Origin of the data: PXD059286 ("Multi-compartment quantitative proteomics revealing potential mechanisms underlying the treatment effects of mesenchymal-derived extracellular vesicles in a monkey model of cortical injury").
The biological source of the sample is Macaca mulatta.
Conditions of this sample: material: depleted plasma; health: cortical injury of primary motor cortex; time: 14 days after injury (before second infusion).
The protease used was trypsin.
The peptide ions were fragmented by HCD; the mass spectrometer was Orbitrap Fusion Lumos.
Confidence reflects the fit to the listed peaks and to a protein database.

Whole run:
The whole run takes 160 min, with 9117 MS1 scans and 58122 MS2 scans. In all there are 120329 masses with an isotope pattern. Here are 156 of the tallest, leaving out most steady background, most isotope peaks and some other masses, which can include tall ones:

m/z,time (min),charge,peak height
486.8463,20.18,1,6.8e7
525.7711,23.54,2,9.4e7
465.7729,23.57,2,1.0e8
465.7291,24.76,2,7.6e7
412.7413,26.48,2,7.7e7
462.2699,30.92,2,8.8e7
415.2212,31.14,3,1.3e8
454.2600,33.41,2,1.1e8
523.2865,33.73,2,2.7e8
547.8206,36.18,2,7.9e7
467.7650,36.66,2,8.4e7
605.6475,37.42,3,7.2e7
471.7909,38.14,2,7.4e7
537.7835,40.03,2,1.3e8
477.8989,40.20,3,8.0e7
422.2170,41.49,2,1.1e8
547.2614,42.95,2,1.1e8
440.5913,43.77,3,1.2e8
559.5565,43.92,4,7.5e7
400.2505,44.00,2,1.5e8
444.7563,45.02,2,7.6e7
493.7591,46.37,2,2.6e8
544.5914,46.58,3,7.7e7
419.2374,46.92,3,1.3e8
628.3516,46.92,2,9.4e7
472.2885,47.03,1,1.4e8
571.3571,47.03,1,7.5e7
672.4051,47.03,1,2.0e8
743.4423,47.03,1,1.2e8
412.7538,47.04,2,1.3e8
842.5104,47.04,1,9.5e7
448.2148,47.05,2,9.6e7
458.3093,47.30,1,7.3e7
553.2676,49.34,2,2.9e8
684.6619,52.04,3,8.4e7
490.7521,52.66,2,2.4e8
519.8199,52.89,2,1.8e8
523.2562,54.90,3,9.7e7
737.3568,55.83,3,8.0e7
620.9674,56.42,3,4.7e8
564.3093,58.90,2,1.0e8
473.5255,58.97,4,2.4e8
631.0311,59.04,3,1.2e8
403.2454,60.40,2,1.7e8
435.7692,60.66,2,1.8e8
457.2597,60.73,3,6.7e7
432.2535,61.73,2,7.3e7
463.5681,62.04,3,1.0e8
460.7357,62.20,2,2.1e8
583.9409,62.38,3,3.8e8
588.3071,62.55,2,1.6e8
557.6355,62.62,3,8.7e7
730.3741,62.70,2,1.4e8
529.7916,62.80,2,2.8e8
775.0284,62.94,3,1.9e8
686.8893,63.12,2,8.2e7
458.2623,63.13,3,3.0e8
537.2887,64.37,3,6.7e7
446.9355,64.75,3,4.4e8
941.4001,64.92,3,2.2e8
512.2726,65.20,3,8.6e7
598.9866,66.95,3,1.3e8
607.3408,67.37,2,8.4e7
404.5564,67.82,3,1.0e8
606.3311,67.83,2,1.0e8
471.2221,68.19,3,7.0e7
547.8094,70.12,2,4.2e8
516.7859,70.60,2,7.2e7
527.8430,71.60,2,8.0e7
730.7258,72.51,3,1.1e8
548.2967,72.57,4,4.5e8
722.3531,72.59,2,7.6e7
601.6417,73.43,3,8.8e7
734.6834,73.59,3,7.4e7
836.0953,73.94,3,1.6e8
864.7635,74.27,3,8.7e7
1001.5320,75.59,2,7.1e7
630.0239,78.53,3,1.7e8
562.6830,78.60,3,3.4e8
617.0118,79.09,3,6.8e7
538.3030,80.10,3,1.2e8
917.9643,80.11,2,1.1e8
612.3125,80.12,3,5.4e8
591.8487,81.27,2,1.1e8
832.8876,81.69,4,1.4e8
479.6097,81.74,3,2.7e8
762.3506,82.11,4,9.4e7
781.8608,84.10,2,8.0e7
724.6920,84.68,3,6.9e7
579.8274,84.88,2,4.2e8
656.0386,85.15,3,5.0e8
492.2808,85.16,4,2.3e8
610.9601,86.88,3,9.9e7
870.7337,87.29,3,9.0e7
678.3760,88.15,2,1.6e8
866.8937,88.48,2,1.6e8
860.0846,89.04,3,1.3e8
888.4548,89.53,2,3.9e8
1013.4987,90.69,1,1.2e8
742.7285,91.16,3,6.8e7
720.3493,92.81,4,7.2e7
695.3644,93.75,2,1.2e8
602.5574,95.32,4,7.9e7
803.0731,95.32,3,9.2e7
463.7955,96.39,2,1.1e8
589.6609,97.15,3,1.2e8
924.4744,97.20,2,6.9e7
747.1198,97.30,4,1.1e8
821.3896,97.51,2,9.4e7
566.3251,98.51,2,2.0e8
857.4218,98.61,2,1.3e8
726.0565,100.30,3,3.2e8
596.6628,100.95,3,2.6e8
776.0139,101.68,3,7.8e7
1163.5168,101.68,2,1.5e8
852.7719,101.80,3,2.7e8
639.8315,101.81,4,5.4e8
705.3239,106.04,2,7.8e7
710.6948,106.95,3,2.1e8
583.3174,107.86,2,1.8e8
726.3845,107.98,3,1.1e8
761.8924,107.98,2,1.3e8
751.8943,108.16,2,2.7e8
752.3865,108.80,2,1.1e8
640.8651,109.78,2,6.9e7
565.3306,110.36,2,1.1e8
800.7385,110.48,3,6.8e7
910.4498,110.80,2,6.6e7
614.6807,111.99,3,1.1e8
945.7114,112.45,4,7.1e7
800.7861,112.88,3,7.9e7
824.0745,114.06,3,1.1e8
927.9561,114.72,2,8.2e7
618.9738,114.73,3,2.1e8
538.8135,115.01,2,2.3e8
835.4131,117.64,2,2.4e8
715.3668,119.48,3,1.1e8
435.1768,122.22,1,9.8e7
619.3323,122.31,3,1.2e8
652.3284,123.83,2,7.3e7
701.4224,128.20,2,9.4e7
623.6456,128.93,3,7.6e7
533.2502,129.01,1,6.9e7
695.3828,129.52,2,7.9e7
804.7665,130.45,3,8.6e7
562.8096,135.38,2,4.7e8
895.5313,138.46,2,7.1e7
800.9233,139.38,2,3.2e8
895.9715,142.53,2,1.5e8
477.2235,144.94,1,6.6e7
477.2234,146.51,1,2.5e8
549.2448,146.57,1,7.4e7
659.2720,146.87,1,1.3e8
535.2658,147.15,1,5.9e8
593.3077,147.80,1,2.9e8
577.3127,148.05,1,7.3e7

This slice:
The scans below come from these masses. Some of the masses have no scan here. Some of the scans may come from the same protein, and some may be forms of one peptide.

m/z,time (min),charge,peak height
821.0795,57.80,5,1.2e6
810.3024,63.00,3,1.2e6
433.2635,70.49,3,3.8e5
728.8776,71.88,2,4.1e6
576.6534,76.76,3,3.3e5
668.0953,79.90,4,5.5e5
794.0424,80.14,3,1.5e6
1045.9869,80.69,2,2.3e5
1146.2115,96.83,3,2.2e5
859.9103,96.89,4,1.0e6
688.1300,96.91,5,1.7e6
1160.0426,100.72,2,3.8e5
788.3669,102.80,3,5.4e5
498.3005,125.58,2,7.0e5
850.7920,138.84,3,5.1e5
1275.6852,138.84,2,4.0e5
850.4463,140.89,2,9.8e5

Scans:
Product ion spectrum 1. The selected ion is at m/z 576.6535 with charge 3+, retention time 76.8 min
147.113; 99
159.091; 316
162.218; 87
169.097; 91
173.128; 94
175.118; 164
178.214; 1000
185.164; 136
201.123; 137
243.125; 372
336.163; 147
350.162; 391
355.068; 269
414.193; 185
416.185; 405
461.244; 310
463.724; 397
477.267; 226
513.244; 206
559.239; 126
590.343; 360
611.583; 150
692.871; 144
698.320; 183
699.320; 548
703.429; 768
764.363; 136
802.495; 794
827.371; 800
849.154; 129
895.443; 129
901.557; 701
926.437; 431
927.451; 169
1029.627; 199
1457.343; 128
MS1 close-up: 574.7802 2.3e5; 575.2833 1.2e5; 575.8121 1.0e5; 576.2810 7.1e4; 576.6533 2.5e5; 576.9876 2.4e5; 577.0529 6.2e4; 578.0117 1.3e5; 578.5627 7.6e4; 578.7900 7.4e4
Peak labels: 147.113 y1; 159.091 imm W; 350.162 b6++; 414.193 b7++; 416.185 b4; 463.724 b8++; 477.267 y4; 513.244 b5; 590.343 y5; 699.320 b6; 703.429 y6; 802.495 y7; 827.371 b7; 901.557 y8; 926.437 b8; 1029.627 y9
Leading candidate: RGDSPWQVVLLDSKK, 99%

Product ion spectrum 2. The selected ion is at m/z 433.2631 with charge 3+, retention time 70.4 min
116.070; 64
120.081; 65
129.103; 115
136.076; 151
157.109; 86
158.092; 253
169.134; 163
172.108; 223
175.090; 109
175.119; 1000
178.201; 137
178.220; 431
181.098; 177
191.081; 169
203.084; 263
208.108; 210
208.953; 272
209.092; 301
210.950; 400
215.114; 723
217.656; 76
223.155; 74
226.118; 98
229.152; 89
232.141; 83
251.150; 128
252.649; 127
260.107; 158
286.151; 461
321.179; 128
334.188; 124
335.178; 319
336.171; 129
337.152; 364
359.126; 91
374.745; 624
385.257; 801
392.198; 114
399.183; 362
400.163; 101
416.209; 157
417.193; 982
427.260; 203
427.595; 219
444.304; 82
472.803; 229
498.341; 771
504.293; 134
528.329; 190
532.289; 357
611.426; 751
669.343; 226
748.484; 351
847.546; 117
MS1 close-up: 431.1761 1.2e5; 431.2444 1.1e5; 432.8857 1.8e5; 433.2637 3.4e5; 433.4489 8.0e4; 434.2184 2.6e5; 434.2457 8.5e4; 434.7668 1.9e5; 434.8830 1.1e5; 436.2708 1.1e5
Peak labels: 157.109 y1-H2O; 158.092 y1-NH3; 175.119 y1; 208.108 b2-H2O; 209.092 b2-NH3; 223.155 int(HL-CO); 226.118 b2; 251.150 int(HL); 334.188 int(PVH); 335.178 b6-H2O++; 336.171 b3-H2O; 337.152 b3-NH3; 374.745 y6++; 385.257 y3; 427.260 prec-H2O+++; 427.595 prec-H2O+++ M+1; 472.803 y8++; 498.341 y4; 528.329 y9-NH3++; 532.289 b5-H2O; 611.426 y5; 669.343 b6-H2O; 748.484 y6; 847.546 y7
Leading candidate: QPQPVHLLPLR, 99%

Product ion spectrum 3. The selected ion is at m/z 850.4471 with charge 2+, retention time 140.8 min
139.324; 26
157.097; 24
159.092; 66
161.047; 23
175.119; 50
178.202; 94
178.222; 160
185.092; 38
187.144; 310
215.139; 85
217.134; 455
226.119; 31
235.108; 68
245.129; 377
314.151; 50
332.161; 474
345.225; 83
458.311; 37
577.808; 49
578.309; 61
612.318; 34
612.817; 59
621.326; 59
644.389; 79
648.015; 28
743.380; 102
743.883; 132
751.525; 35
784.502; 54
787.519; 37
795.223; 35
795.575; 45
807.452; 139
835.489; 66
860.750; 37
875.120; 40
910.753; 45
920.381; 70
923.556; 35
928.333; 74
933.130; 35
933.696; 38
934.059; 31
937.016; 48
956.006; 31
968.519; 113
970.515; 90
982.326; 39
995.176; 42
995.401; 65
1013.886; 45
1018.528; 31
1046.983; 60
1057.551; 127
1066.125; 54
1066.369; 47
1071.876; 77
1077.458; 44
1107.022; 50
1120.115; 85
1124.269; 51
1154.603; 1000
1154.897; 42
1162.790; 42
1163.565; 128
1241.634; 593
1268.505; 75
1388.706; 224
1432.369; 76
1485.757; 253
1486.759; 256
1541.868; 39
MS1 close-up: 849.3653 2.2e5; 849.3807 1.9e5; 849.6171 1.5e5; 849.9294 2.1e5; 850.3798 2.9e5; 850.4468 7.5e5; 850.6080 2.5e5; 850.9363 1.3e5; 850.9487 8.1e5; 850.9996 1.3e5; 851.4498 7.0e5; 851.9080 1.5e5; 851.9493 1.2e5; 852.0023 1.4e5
Peak labels: 157.097 int(SP-CO); 159.092 imm W; 175.119 y1; 185.092 int(SP); 187.144 a2; 215.139 b2; 217.134 int(PF-CO); 235.108 int(FS); 245.129 int(PF); 314.151 int(PFS-H2O); 332.161 int(PFS); 345.225 y3; 458.311 y4; 577.808 y9++; 578.309 y9++ M+1; 612.318 y10-H2O++; 621.326 y10++; 644.389 y5; 743.380 y12++; 743.883 y12++ M+1; 807.452 y6; 970.515 y7; 1057.551 y8; 1154.603 y9; 1241.634 y10; 1388.706 y11; 1485.757 y12; 1486.759 y12 M+1
Leading candidate: TLPFSPSYYWIGIR, 99%

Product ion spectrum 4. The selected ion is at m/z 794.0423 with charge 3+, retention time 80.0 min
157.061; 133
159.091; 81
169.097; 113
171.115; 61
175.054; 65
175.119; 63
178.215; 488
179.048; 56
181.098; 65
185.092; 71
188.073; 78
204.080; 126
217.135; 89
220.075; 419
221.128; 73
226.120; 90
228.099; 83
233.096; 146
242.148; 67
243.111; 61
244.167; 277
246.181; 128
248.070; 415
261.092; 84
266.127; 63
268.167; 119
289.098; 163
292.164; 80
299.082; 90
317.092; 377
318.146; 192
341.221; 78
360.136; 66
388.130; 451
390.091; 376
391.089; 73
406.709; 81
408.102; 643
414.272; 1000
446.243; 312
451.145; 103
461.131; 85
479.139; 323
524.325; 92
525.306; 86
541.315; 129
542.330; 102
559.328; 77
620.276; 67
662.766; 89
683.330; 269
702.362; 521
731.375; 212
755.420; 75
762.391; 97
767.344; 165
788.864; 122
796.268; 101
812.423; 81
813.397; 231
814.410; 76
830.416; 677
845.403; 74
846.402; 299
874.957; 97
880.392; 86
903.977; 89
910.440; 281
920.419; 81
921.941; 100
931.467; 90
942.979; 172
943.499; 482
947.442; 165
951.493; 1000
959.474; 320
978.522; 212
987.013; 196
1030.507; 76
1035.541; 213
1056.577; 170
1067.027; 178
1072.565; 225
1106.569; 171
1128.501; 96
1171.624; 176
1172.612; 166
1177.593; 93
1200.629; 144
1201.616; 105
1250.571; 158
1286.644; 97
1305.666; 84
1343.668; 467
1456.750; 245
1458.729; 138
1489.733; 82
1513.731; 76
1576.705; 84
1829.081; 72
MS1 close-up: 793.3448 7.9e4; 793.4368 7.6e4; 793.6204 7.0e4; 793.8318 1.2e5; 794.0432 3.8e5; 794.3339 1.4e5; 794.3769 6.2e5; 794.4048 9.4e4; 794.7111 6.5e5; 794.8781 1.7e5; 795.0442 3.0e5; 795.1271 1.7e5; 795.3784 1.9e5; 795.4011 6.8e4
Peak labels: 169.097 int(AP); 171.115 int(LG); 220.075 a2; 226.120 int(QP); 242.148 int(LQ); 246.181 y2; 248.070 b2; 268.167 int(PAV); 289.098 int(QC[Carbamidomethyl]); 292.164 int(YK); 318.146 int(PGY); 390.091 b3-H2O; 408.102 b3; 414.272 y4; 446.243 int(PGYK); 451.145 a4; 461.131 b4-H2O; 479.139 b4; 525.306 y5-NH3; 542.330 y5; 559.328 int(PGYKL); 662.766 b12++; 702.362 y6; 767.344 b14-NH3++; 796.268 b7; 813.397 y7-NH3; 830.416 y7; 942.979 y17-NH3++; 943.499 y8; 951.493 y17++; 987.013 y18++; 1056.577 y9; 1067.027 y19++; 1171.624 y10; 1286.644 y11; 1343.668 y12; 1456.750 y13
Leading candidate: C[Carbamidomethyl]SC[Carbamidomethyl]APGYKLGDDLLQC[Carbamidomethyl]QPAVK, 99%

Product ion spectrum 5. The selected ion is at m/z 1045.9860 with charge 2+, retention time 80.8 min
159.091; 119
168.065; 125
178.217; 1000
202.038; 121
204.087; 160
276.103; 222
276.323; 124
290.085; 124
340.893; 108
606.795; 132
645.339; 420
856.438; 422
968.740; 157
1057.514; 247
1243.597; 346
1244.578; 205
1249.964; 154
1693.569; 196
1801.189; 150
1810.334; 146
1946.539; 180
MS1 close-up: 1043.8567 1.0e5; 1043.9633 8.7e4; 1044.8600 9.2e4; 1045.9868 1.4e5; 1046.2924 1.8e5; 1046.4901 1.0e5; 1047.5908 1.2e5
Peak labels: 159.091 imm W; 645.339 y5; 856.438 y7; 1057.514 y9; 1243.597 y10
Leading candidate: TIC[Carbamidomethyl]ESSGIWSNPNPIC[Carbamidomethyl]QK, 60%

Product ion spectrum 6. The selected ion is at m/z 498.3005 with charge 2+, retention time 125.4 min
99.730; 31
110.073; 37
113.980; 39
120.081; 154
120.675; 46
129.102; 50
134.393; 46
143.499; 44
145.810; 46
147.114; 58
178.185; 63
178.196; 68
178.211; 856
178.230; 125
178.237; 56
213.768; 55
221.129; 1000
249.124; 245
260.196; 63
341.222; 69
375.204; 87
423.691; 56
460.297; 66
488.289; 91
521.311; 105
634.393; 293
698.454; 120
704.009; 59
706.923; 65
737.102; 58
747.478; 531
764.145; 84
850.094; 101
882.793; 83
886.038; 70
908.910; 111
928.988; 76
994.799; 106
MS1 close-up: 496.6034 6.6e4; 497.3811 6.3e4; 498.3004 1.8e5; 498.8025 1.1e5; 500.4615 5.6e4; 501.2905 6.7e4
Peak labels: 120.081 imm F; 129.102 y1-H2O; 147.114 y1; 221.129 a2; 249.124 b2; 260.196 y2; 341.222 int(ILN); 375.204 int(LNF); 488.289 int(FILN); 521.311 y4; 634.393 y5; 747.478 y6
Leading candidate: TFILNFIK, 99%

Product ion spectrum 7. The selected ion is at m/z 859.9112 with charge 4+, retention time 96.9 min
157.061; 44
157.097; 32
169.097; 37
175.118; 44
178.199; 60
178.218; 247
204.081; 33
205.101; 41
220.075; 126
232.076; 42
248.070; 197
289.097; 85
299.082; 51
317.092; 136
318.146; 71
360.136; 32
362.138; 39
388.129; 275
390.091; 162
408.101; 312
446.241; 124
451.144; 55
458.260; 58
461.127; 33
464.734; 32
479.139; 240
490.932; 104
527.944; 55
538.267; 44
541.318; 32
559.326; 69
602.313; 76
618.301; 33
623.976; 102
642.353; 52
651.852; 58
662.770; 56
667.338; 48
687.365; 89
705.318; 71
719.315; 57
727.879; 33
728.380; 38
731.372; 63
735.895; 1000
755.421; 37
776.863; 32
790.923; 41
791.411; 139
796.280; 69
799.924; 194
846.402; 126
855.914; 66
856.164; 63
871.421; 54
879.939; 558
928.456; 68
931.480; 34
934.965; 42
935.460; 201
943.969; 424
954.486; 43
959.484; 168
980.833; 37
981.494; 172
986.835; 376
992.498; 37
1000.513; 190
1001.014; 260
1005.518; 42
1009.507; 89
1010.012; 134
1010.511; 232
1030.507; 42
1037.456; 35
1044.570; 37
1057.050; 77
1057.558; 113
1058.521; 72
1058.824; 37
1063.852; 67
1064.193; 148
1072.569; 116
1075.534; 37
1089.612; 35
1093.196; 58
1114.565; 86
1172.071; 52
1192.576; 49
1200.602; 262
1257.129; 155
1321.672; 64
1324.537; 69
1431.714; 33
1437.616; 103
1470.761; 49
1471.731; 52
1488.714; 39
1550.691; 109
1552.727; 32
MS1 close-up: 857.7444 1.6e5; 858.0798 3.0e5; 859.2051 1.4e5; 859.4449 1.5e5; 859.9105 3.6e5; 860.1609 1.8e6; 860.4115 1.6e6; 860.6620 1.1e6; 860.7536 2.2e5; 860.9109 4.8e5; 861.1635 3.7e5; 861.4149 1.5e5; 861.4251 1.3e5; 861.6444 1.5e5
Relative to scan 4, the neutral mass is about 1056.51 Da heavier. The peaks in common include scan 4's b2, b3, b4, b7 and b12++. Moved by the same mass: scan 4's y4 to 1470.761 (y12 here).
Peak labels: 169.097 int(AP); 175.118 y1; 204.081 int(C[Carbamidomethyl]A-CO); 220.075 a2; 232.076 int(C[Carbamidomethyl]A); 248.070 b2; 289.097 int(QC[Carbamidomethyl]); 318.146 int(PGY); 390.091 b3-H2O; 408.101 b3; 446.241 int(PGYK); 451.144 a4; 458.260 y3; 461.127 b4-H2O; 464.734 y7++; 479.139 b4; 490.932 y12+++; 538.267 y8++; 559.326 int(PGYKL); 602.313 y9++; 651.852 y10++; 662.770 b12++; 667.338 y16+++; 687.365 y11++; 719.315 b13++; 735.895 y12++; 791.411 y13-NH3++; 796.280 b7; 799.924 y13++; 871.421 y14-NH3++; 879.939 y14++; 928.456 y7; 935.460 y23+++; 943.969 y15++; 954.486 y24+++; 986.835 y25+++; 1000.513 y16++; 1001.014 y16++ M+1; 1010.511 y26+++; 1037.456 b9; 1057.050 y17++; 1057.558 y17++ M+1; 1063.852 y27+++; 1064.193 y27+++ M+1; 1075.534 y8; 1114.565 y18++; 1172.071 y19++; 1200.602 y20++; 1257.129 y21++; 1324.537 b12; 1437.616 b13; 1470.761 y12; 1550.691 b14
Leading candidate: C[Carbamidomethyl]SC[Carbamidomethyl]APGYKLGDDLLQC[Carbamidomethyl]QPAVKFPC[Carbamidomethyl]GRPWR, 99%

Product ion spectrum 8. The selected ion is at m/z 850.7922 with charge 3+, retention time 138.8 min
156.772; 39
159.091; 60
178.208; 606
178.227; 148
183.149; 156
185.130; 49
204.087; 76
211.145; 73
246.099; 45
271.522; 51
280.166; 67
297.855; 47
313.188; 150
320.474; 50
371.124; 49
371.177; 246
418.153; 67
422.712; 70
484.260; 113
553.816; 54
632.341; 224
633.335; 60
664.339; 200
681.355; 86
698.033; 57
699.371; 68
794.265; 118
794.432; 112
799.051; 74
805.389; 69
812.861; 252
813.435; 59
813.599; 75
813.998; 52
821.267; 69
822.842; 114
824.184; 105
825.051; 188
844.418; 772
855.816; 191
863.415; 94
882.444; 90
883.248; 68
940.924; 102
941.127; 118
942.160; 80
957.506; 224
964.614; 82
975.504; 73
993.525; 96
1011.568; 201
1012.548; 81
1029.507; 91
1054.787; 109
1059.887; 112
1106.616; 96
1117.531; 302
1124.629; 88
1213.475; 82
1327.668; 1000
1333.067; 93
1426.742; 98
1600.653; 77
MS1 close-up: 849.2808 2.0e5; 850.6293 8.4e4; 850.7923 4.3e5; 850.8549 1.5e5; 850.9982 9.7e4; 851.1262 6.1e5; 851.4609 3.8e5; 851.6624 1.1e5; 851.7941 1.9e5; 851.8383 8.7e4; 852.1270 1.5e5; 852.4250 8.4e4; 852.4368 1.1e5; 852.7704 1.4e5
Peak labels: 185.130 b2; 313.188 b3; 371.177 int(PIC[Carbamidomethyl]); 422.712 y8++; 484.260 int(PIC[Carbamidomethyl]L); 632.341 y6; 664.339 y12++; 844.418 y8; 957.506 y9; 993.525 b10-H2O; 1106.616 b11-H2O; 1117.531 y10; 1124.629 b11; 1327.668 y12; 1426.742 y13
Leading candidate: LAQPATLSQTIVPIC[Carbamidomethyl]LPDSGLAER, 90%

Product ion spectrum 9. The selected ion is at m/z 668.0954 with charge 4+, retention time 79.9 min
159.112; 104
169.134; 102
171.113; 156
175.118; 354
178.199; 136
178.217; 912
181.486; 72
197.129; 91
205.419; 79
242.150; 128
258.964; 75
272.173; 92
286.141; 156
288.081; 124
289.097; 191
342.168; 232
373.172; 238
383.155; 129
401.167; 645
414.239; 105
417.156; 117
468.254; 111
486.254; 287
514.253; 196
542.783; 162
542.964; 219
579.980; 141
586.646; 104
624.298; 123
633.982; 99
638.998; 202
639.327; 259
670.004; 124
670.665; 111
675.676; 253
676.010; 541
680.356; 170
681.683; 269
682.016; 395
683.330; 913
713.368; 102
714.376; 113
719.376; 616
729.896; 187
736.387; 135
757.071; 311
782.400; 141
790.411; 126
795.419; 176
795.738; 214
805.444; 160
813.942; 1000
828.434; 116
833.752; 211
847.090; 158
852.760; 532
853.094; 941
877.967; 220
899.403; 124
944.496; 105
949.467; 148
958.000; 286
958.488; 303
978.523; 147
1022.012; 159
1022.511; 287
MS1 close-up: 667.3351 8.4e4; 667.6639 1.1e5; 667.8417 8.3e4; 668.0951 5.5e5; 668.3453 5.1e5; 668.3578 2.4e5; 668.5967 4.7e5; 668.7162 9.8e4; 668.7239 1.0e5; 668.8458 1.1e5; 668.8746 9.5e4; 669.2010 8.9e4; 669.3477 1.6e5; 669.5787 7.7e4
Peak labels: 171.113 b2; 175.118 y1; 242.150 int(LQ); 286.141 b3; 288.081 int(GDD); 289.097 int(QC[Carbamidomethyl]); 373.172 a4; 383.155 b4-H2O; 401.167 b4; 414.239 y6++; 417.156 int(QC[Carbamidomethyl]Q); 486.254 a5; 514.253 b5; 542.783 y8++; 542.964 y13+++; 638.998 y15+++; 639.327 y15+++ M+1; 680.356 y10++; 681.683 y16+++; 682.016 y16+++ M+1; 719.376 y17+++; 729.896 y11++; 757.071 y18+++; 795.419 y19+++; 805.444 y13-NH3++; 813.942 y13++; 833.752 y20+++; 852.760 y21+++; 853.094 y21+++ M+1; 877.967 y14++; 949.467 y15-NH3++; 958.000 y15++; 1022.012 y16++; 1022.511 y16++ M+1
Leading candidate: LGDDLLQC[Carbamidomethyl]QPAVKFPC[Carbamidomethyl]GRPWRR, 99%

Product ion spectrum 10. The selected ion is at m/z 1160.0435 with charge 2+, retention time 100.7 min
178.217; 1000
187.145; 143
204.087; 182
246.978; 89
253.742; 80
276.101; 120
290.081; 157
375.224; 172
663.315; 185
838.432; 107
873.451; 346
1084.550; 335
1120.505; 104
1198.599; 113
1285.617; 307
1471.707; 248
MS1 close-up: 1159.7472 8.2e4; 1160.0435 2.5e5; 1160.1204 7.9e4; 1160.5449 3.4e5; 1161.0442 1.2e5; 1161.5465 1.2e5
Peak labels: 187.145 a2; 290.081 int(C[Carbamidomethyl]E); 375.224 y3; 663.315 y5; 873.451 y7; 1084.550 y9; 1198.599 y10; 1285.617 y11; 1471.707 y12
Leading candidate: TIC[Carbamidomethyl]ESSGIWSNPNPIC[Carbamidomethyl]QKLD, 90%

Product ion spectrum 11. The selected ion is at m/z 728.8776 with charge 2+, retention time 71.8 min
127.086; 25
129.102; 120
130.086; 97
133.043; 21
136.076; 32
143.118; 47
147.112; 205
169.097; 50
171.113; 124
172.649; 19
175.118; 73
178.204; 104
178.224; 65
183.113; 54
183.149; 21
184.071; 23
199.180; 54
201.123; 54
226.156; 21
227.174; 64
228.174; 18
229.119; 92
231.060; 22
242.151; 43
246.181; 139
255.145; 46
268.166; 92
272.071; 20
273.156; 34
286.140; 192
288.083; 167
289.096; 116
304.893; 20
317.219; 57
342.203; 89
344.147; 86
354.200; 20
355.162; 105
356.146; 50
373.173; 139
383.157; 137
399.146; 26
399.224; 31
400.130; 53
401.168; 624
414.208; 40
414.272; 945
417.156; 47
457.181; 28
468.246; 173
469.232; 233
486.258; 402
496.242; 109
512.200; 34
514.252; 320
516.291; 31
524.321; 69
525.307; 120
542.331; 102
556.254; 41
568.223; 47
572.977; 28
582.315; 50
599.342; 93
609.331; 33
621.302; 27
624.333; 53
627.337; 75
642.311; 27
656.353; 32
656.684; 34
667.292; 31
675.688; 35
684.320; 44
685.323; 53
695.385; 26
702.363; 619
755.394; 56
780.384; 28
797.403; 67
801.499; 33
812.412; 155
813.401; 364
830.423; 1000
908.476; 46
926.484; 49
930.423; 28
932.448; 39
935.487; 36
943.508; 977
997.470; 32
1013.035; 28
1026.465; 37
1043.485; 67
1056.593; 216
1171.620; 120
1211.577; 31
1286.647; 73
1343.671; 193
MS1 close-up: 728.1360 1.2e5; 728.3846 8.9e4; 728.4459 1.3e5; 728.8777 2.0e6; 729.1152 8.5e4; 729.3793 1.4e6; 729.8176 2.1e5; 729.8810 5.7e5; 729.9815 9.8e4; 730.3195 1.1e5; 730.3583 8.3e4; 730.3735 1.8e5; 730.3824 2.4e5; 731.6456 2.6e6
Relative to scan 4, this peptide measures about 923.36 Da lighter. Recurring here: scan 4's y5, y6, y7, y8, y9, y10, y11 and y12.
Peak labels: 129.102 y1-H2O; 130.086 y1-NH3; 133.043 imm C(cam); 143.118 a2; 147.112 y1; 169.097 int(PA); 171.113 b2; 199.180 int(LL-CO); 201.123 int(DL-CO); 227.174 int(LL); 229.119 int(DL); 231.060 int(DD); 242.151 int(LQ); 246.181 y2; 268.166 int(PAV); 286.140 b3; 288.083 int(GDD); 289.096 int(QC[Carbamidomethyl]); 317.219 y3; 342.203 int(DLL); 344.147 int(DDL); 373.173 a4; 383.157 b4-H2O; 401.168 b4; 414.272 y4; 417.156 int(QC[Carbamidomethyl]Q); 486.258 a5; 496.242 b5-H2O; 514.252 b5; 525.307 y5-NH3; 542.331 y5; 599.342 a6; 609.331 b6-H2O; 627.337 b6; 702.363 y6; 755.394 b7; 813.401 y7-NH3; 830.423 y7; 926.484 y8-NH3; 943.508 y8; 1026.465 b9-NH3; 1043.485 b9; 1056.593 y9; 1171.620 y10; 1211.577 b11; 1286.647 y11; 1343.671 y12
Leading candidate: LGDDLLQC[Carbamidomethyl]QPAVK, 99%

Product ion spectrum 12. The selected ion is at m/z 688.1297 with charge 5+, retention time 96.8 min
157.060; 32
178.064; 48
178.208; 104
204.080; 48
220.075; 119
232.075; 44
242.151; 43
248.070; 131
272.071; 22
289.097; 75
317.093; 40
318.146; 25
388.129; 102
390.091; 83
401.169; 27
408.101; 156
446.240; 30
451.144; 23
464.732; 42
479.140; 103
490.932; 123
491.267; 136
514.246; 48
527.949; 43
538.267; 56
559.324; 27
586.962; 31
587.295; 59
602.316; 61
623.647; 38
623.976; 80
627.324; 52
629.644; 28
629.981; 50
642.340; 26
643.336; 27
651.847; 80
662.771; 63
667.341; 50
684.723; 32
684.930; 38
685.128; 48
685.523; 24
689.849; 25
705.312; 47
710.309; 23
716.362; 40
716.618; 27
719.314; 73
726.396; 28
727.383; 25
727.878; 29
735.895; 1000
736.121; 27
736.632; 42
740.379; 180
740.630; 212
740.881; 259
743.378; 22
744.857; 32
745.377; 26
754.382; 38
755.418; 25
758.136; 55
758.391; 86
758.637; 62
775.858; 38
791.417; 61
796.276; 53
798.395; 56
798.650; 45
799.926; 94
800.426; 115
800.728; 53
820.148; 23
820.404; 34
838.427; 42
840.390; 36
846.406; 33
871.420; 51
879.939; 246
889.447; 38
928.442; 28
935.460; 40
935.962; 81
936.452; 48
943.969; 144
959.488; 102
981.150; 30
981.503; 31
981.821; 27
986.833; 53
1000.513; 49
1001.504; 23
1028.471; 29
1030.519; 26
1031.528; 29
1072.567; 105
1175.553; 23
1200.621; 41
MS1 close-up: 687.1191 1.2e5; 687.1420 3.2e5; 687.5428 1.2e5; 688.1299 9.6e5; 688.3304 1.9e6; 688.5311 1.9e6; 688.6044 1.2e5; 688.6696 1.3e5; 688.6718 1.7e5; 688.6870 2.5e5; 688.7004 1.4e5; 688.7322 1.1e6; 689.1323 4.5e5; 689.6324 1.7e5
Same neutral mass as scan 7, in a different charge state and at about the same time. Shared peaks include that scan's y12++, y12+++, y13++, y14++, y15++, y16++, y16+++ and y25+++.
Peak labels: 204.080 int(C[Carbamidomethyl]A-CO); 220.075 a2; 232.075 int(C[Carbamidomethyl]A); 242.151 int(LQ); 248.070 b2; 289.097 int(QC[Carbamidomethyl]); 318.146 int(PGY); 390.091 b3-H2O; 401.169 int(LGDD); 408.101 b3; 446.240 int(PGYK); 451.144 a4; 464.732 y7++; 479.140 b4; 490.932 y12+++; 491.267 y12+++ M+1; 538.267 y8++; 559.324 int(PGYKL); 586.962 y14+++; 587.295 y14+++ M+1; 602.316 y9++; 629.644 y15+++; 629.981 y15+++ M+1; 643.336 y10-NH3++; 651.847 y10++; 662.771 b12++; 667.341 y16+++; 684.723 prec-NH3^5; 710.309 b13-H2O++; 719.314 b13++; 727.383 y12-NH3++; 727.878 y12-NH3++ M+1; 735.895 y12++; 743.378 y18+++; 775.858 b14++; 791.417 y13-NH3++; 796.276 b7; 799.926 y13++; 800.426 y13++ M+1; 800.728 y20+++; 838.427 y21+++; 871.420 y14-NH3++; 879.939 y14++; 943.969 y15++; 986.833 y25+++; 1000.513 y16++
Leading candidate: C[Carbamidomethyl]SC[Carbamidomethyl]APGYKLGDDLLQC[Carbamidomethyl]QPAVKFPC[Carbamidomethyl]GRPWR, 99%

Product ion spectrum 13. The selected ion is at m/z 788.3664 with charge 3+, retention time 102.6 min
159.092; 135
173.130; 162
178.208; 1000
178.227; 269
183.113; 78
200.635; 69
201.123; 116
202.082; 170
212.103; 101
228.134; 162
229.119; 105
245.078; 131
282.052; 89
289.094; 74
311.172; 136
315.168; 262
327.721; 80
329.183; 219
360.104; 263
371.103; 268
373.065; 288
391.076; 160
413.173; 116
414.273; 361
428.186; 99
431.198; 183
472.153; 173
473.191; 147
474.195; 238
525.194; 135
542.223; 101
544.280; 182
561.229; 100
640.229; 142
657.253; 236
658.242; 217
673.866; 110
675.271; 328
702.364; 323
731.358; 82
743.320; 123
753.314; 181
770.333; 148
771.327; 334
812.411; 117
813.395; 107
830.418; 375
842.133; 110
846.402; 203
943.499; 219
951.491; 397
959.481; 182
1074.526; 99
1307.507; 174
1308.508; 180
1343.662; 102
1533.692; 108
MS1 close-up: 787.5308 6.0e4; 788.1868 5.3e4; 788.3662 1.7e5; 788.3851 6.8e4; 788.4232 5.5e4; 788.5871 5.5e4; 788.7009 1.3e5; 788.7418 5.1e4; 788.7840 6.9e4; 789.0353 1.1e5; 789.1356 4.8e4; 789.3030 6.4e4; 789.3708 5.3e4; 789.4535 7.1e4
Peak labels: 373.065 b3-H2O; 391.076 b3; 414.273 y4; 702.364 y6; 813.395 y7-NH3; 830.418 y7; 943.499 y8; 951.491 y17++; 1307.507 b12; 1308.508 b12 M+1; 1343.662 y12; 1533.692 b14
Leading candidate: C[Pyro-carbamidomethyl]SC[Carbamidomethyl]APGYKLGDDLLQC[Carbamidomethyl]QPAVK, 40%

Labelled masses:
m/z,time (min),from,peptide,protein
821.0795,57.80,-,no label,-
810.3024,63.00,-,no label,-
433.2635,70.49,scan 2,QPQPVHLLPLR,LCAT
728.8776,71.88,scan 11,LGDDLLQC[Carbamidomethyl]QPAVK,PROC
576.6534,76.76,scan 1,RGDSPWQVVLLDSKK,PROC
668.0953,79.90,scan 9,LGDDLLQC[Carbamidomethyl]QPAVKFPC[Carbamidomethyl]GRPWRR,PROC
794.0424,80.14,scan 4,C[Carbamidomethyl]SC[Carbamidomethyl]APGYKLGDDLLQC[Carbamidomethyl]QPAVK,PROC
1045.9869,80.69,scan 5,TIC[Carbamidomethyl]ESSGIWSNPNPIC[Carbamidomethyl]QK (uncertain),"SELL, if the peptide is right"
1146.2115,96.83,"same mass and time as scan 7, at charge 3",C[Carbamidomethyl]SC[Carbamidomethyl]APGYKLGDDLLQC[Carbamidomethyl]QPAVKFPC[Carbamidomethyl]GRPWR,PROC
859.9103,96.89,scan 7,C[Carbamidomethyl]SC[Carbamidomethyl]APGYKLGDDLLQC[Carbamidomethyl]QPAVKFPC[Carbamidomethyl]GRPWR,PROC
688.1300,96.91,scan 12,C[Carbamidomethyl]SC[Carbamidomethyl]APGYKLGDDLLQC[Carbamidomethyl]QPAVKFPC[Carbamidomethyl]GRPWR,PROC
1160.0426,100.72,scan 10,TIC[Carbamidomethyl]ESSGIWSNPNPIC[Carbamidomethyl]QKLD,SELL
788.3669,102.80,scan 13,C[Pyro-carbamidomethyl]SC[Carbamidomethyl]APGYKLGDDLLQC[Carbamidomethyl]QPAVK (only a guess),"PROC, if the peptide is right"
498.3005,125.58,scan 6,TFILNFIK,PROC
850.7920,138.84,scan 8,LAQPATLSQTIVPIC[Carbamidomethyl]LPDSGLAER,PROC
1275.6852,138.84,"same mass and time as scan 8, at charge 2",LAQPATLSQTIVPIC[Carbamidomethyl]LPDSGLAER,PROC
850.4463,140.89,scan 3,TLPFSPSYYWIGIR,SELL

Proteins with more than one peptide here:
- Scans 1, 4, 6, 7, 8, 9, 11 and 12: 7 peptides of Vitamin K-dependent protein C (PROC, A0A1D5QSH6). These scans cover residues 181-210, 242-256, 327-350 and 379-386 of its 483 residues. Scan 13 may belong here too.
- Scans 3 and 10: 2 peptides of L-selectin (SELL, Q95198). These scans cover residues 79-92 and 301-320 of its 372 residues. Scan 5 may belong here too.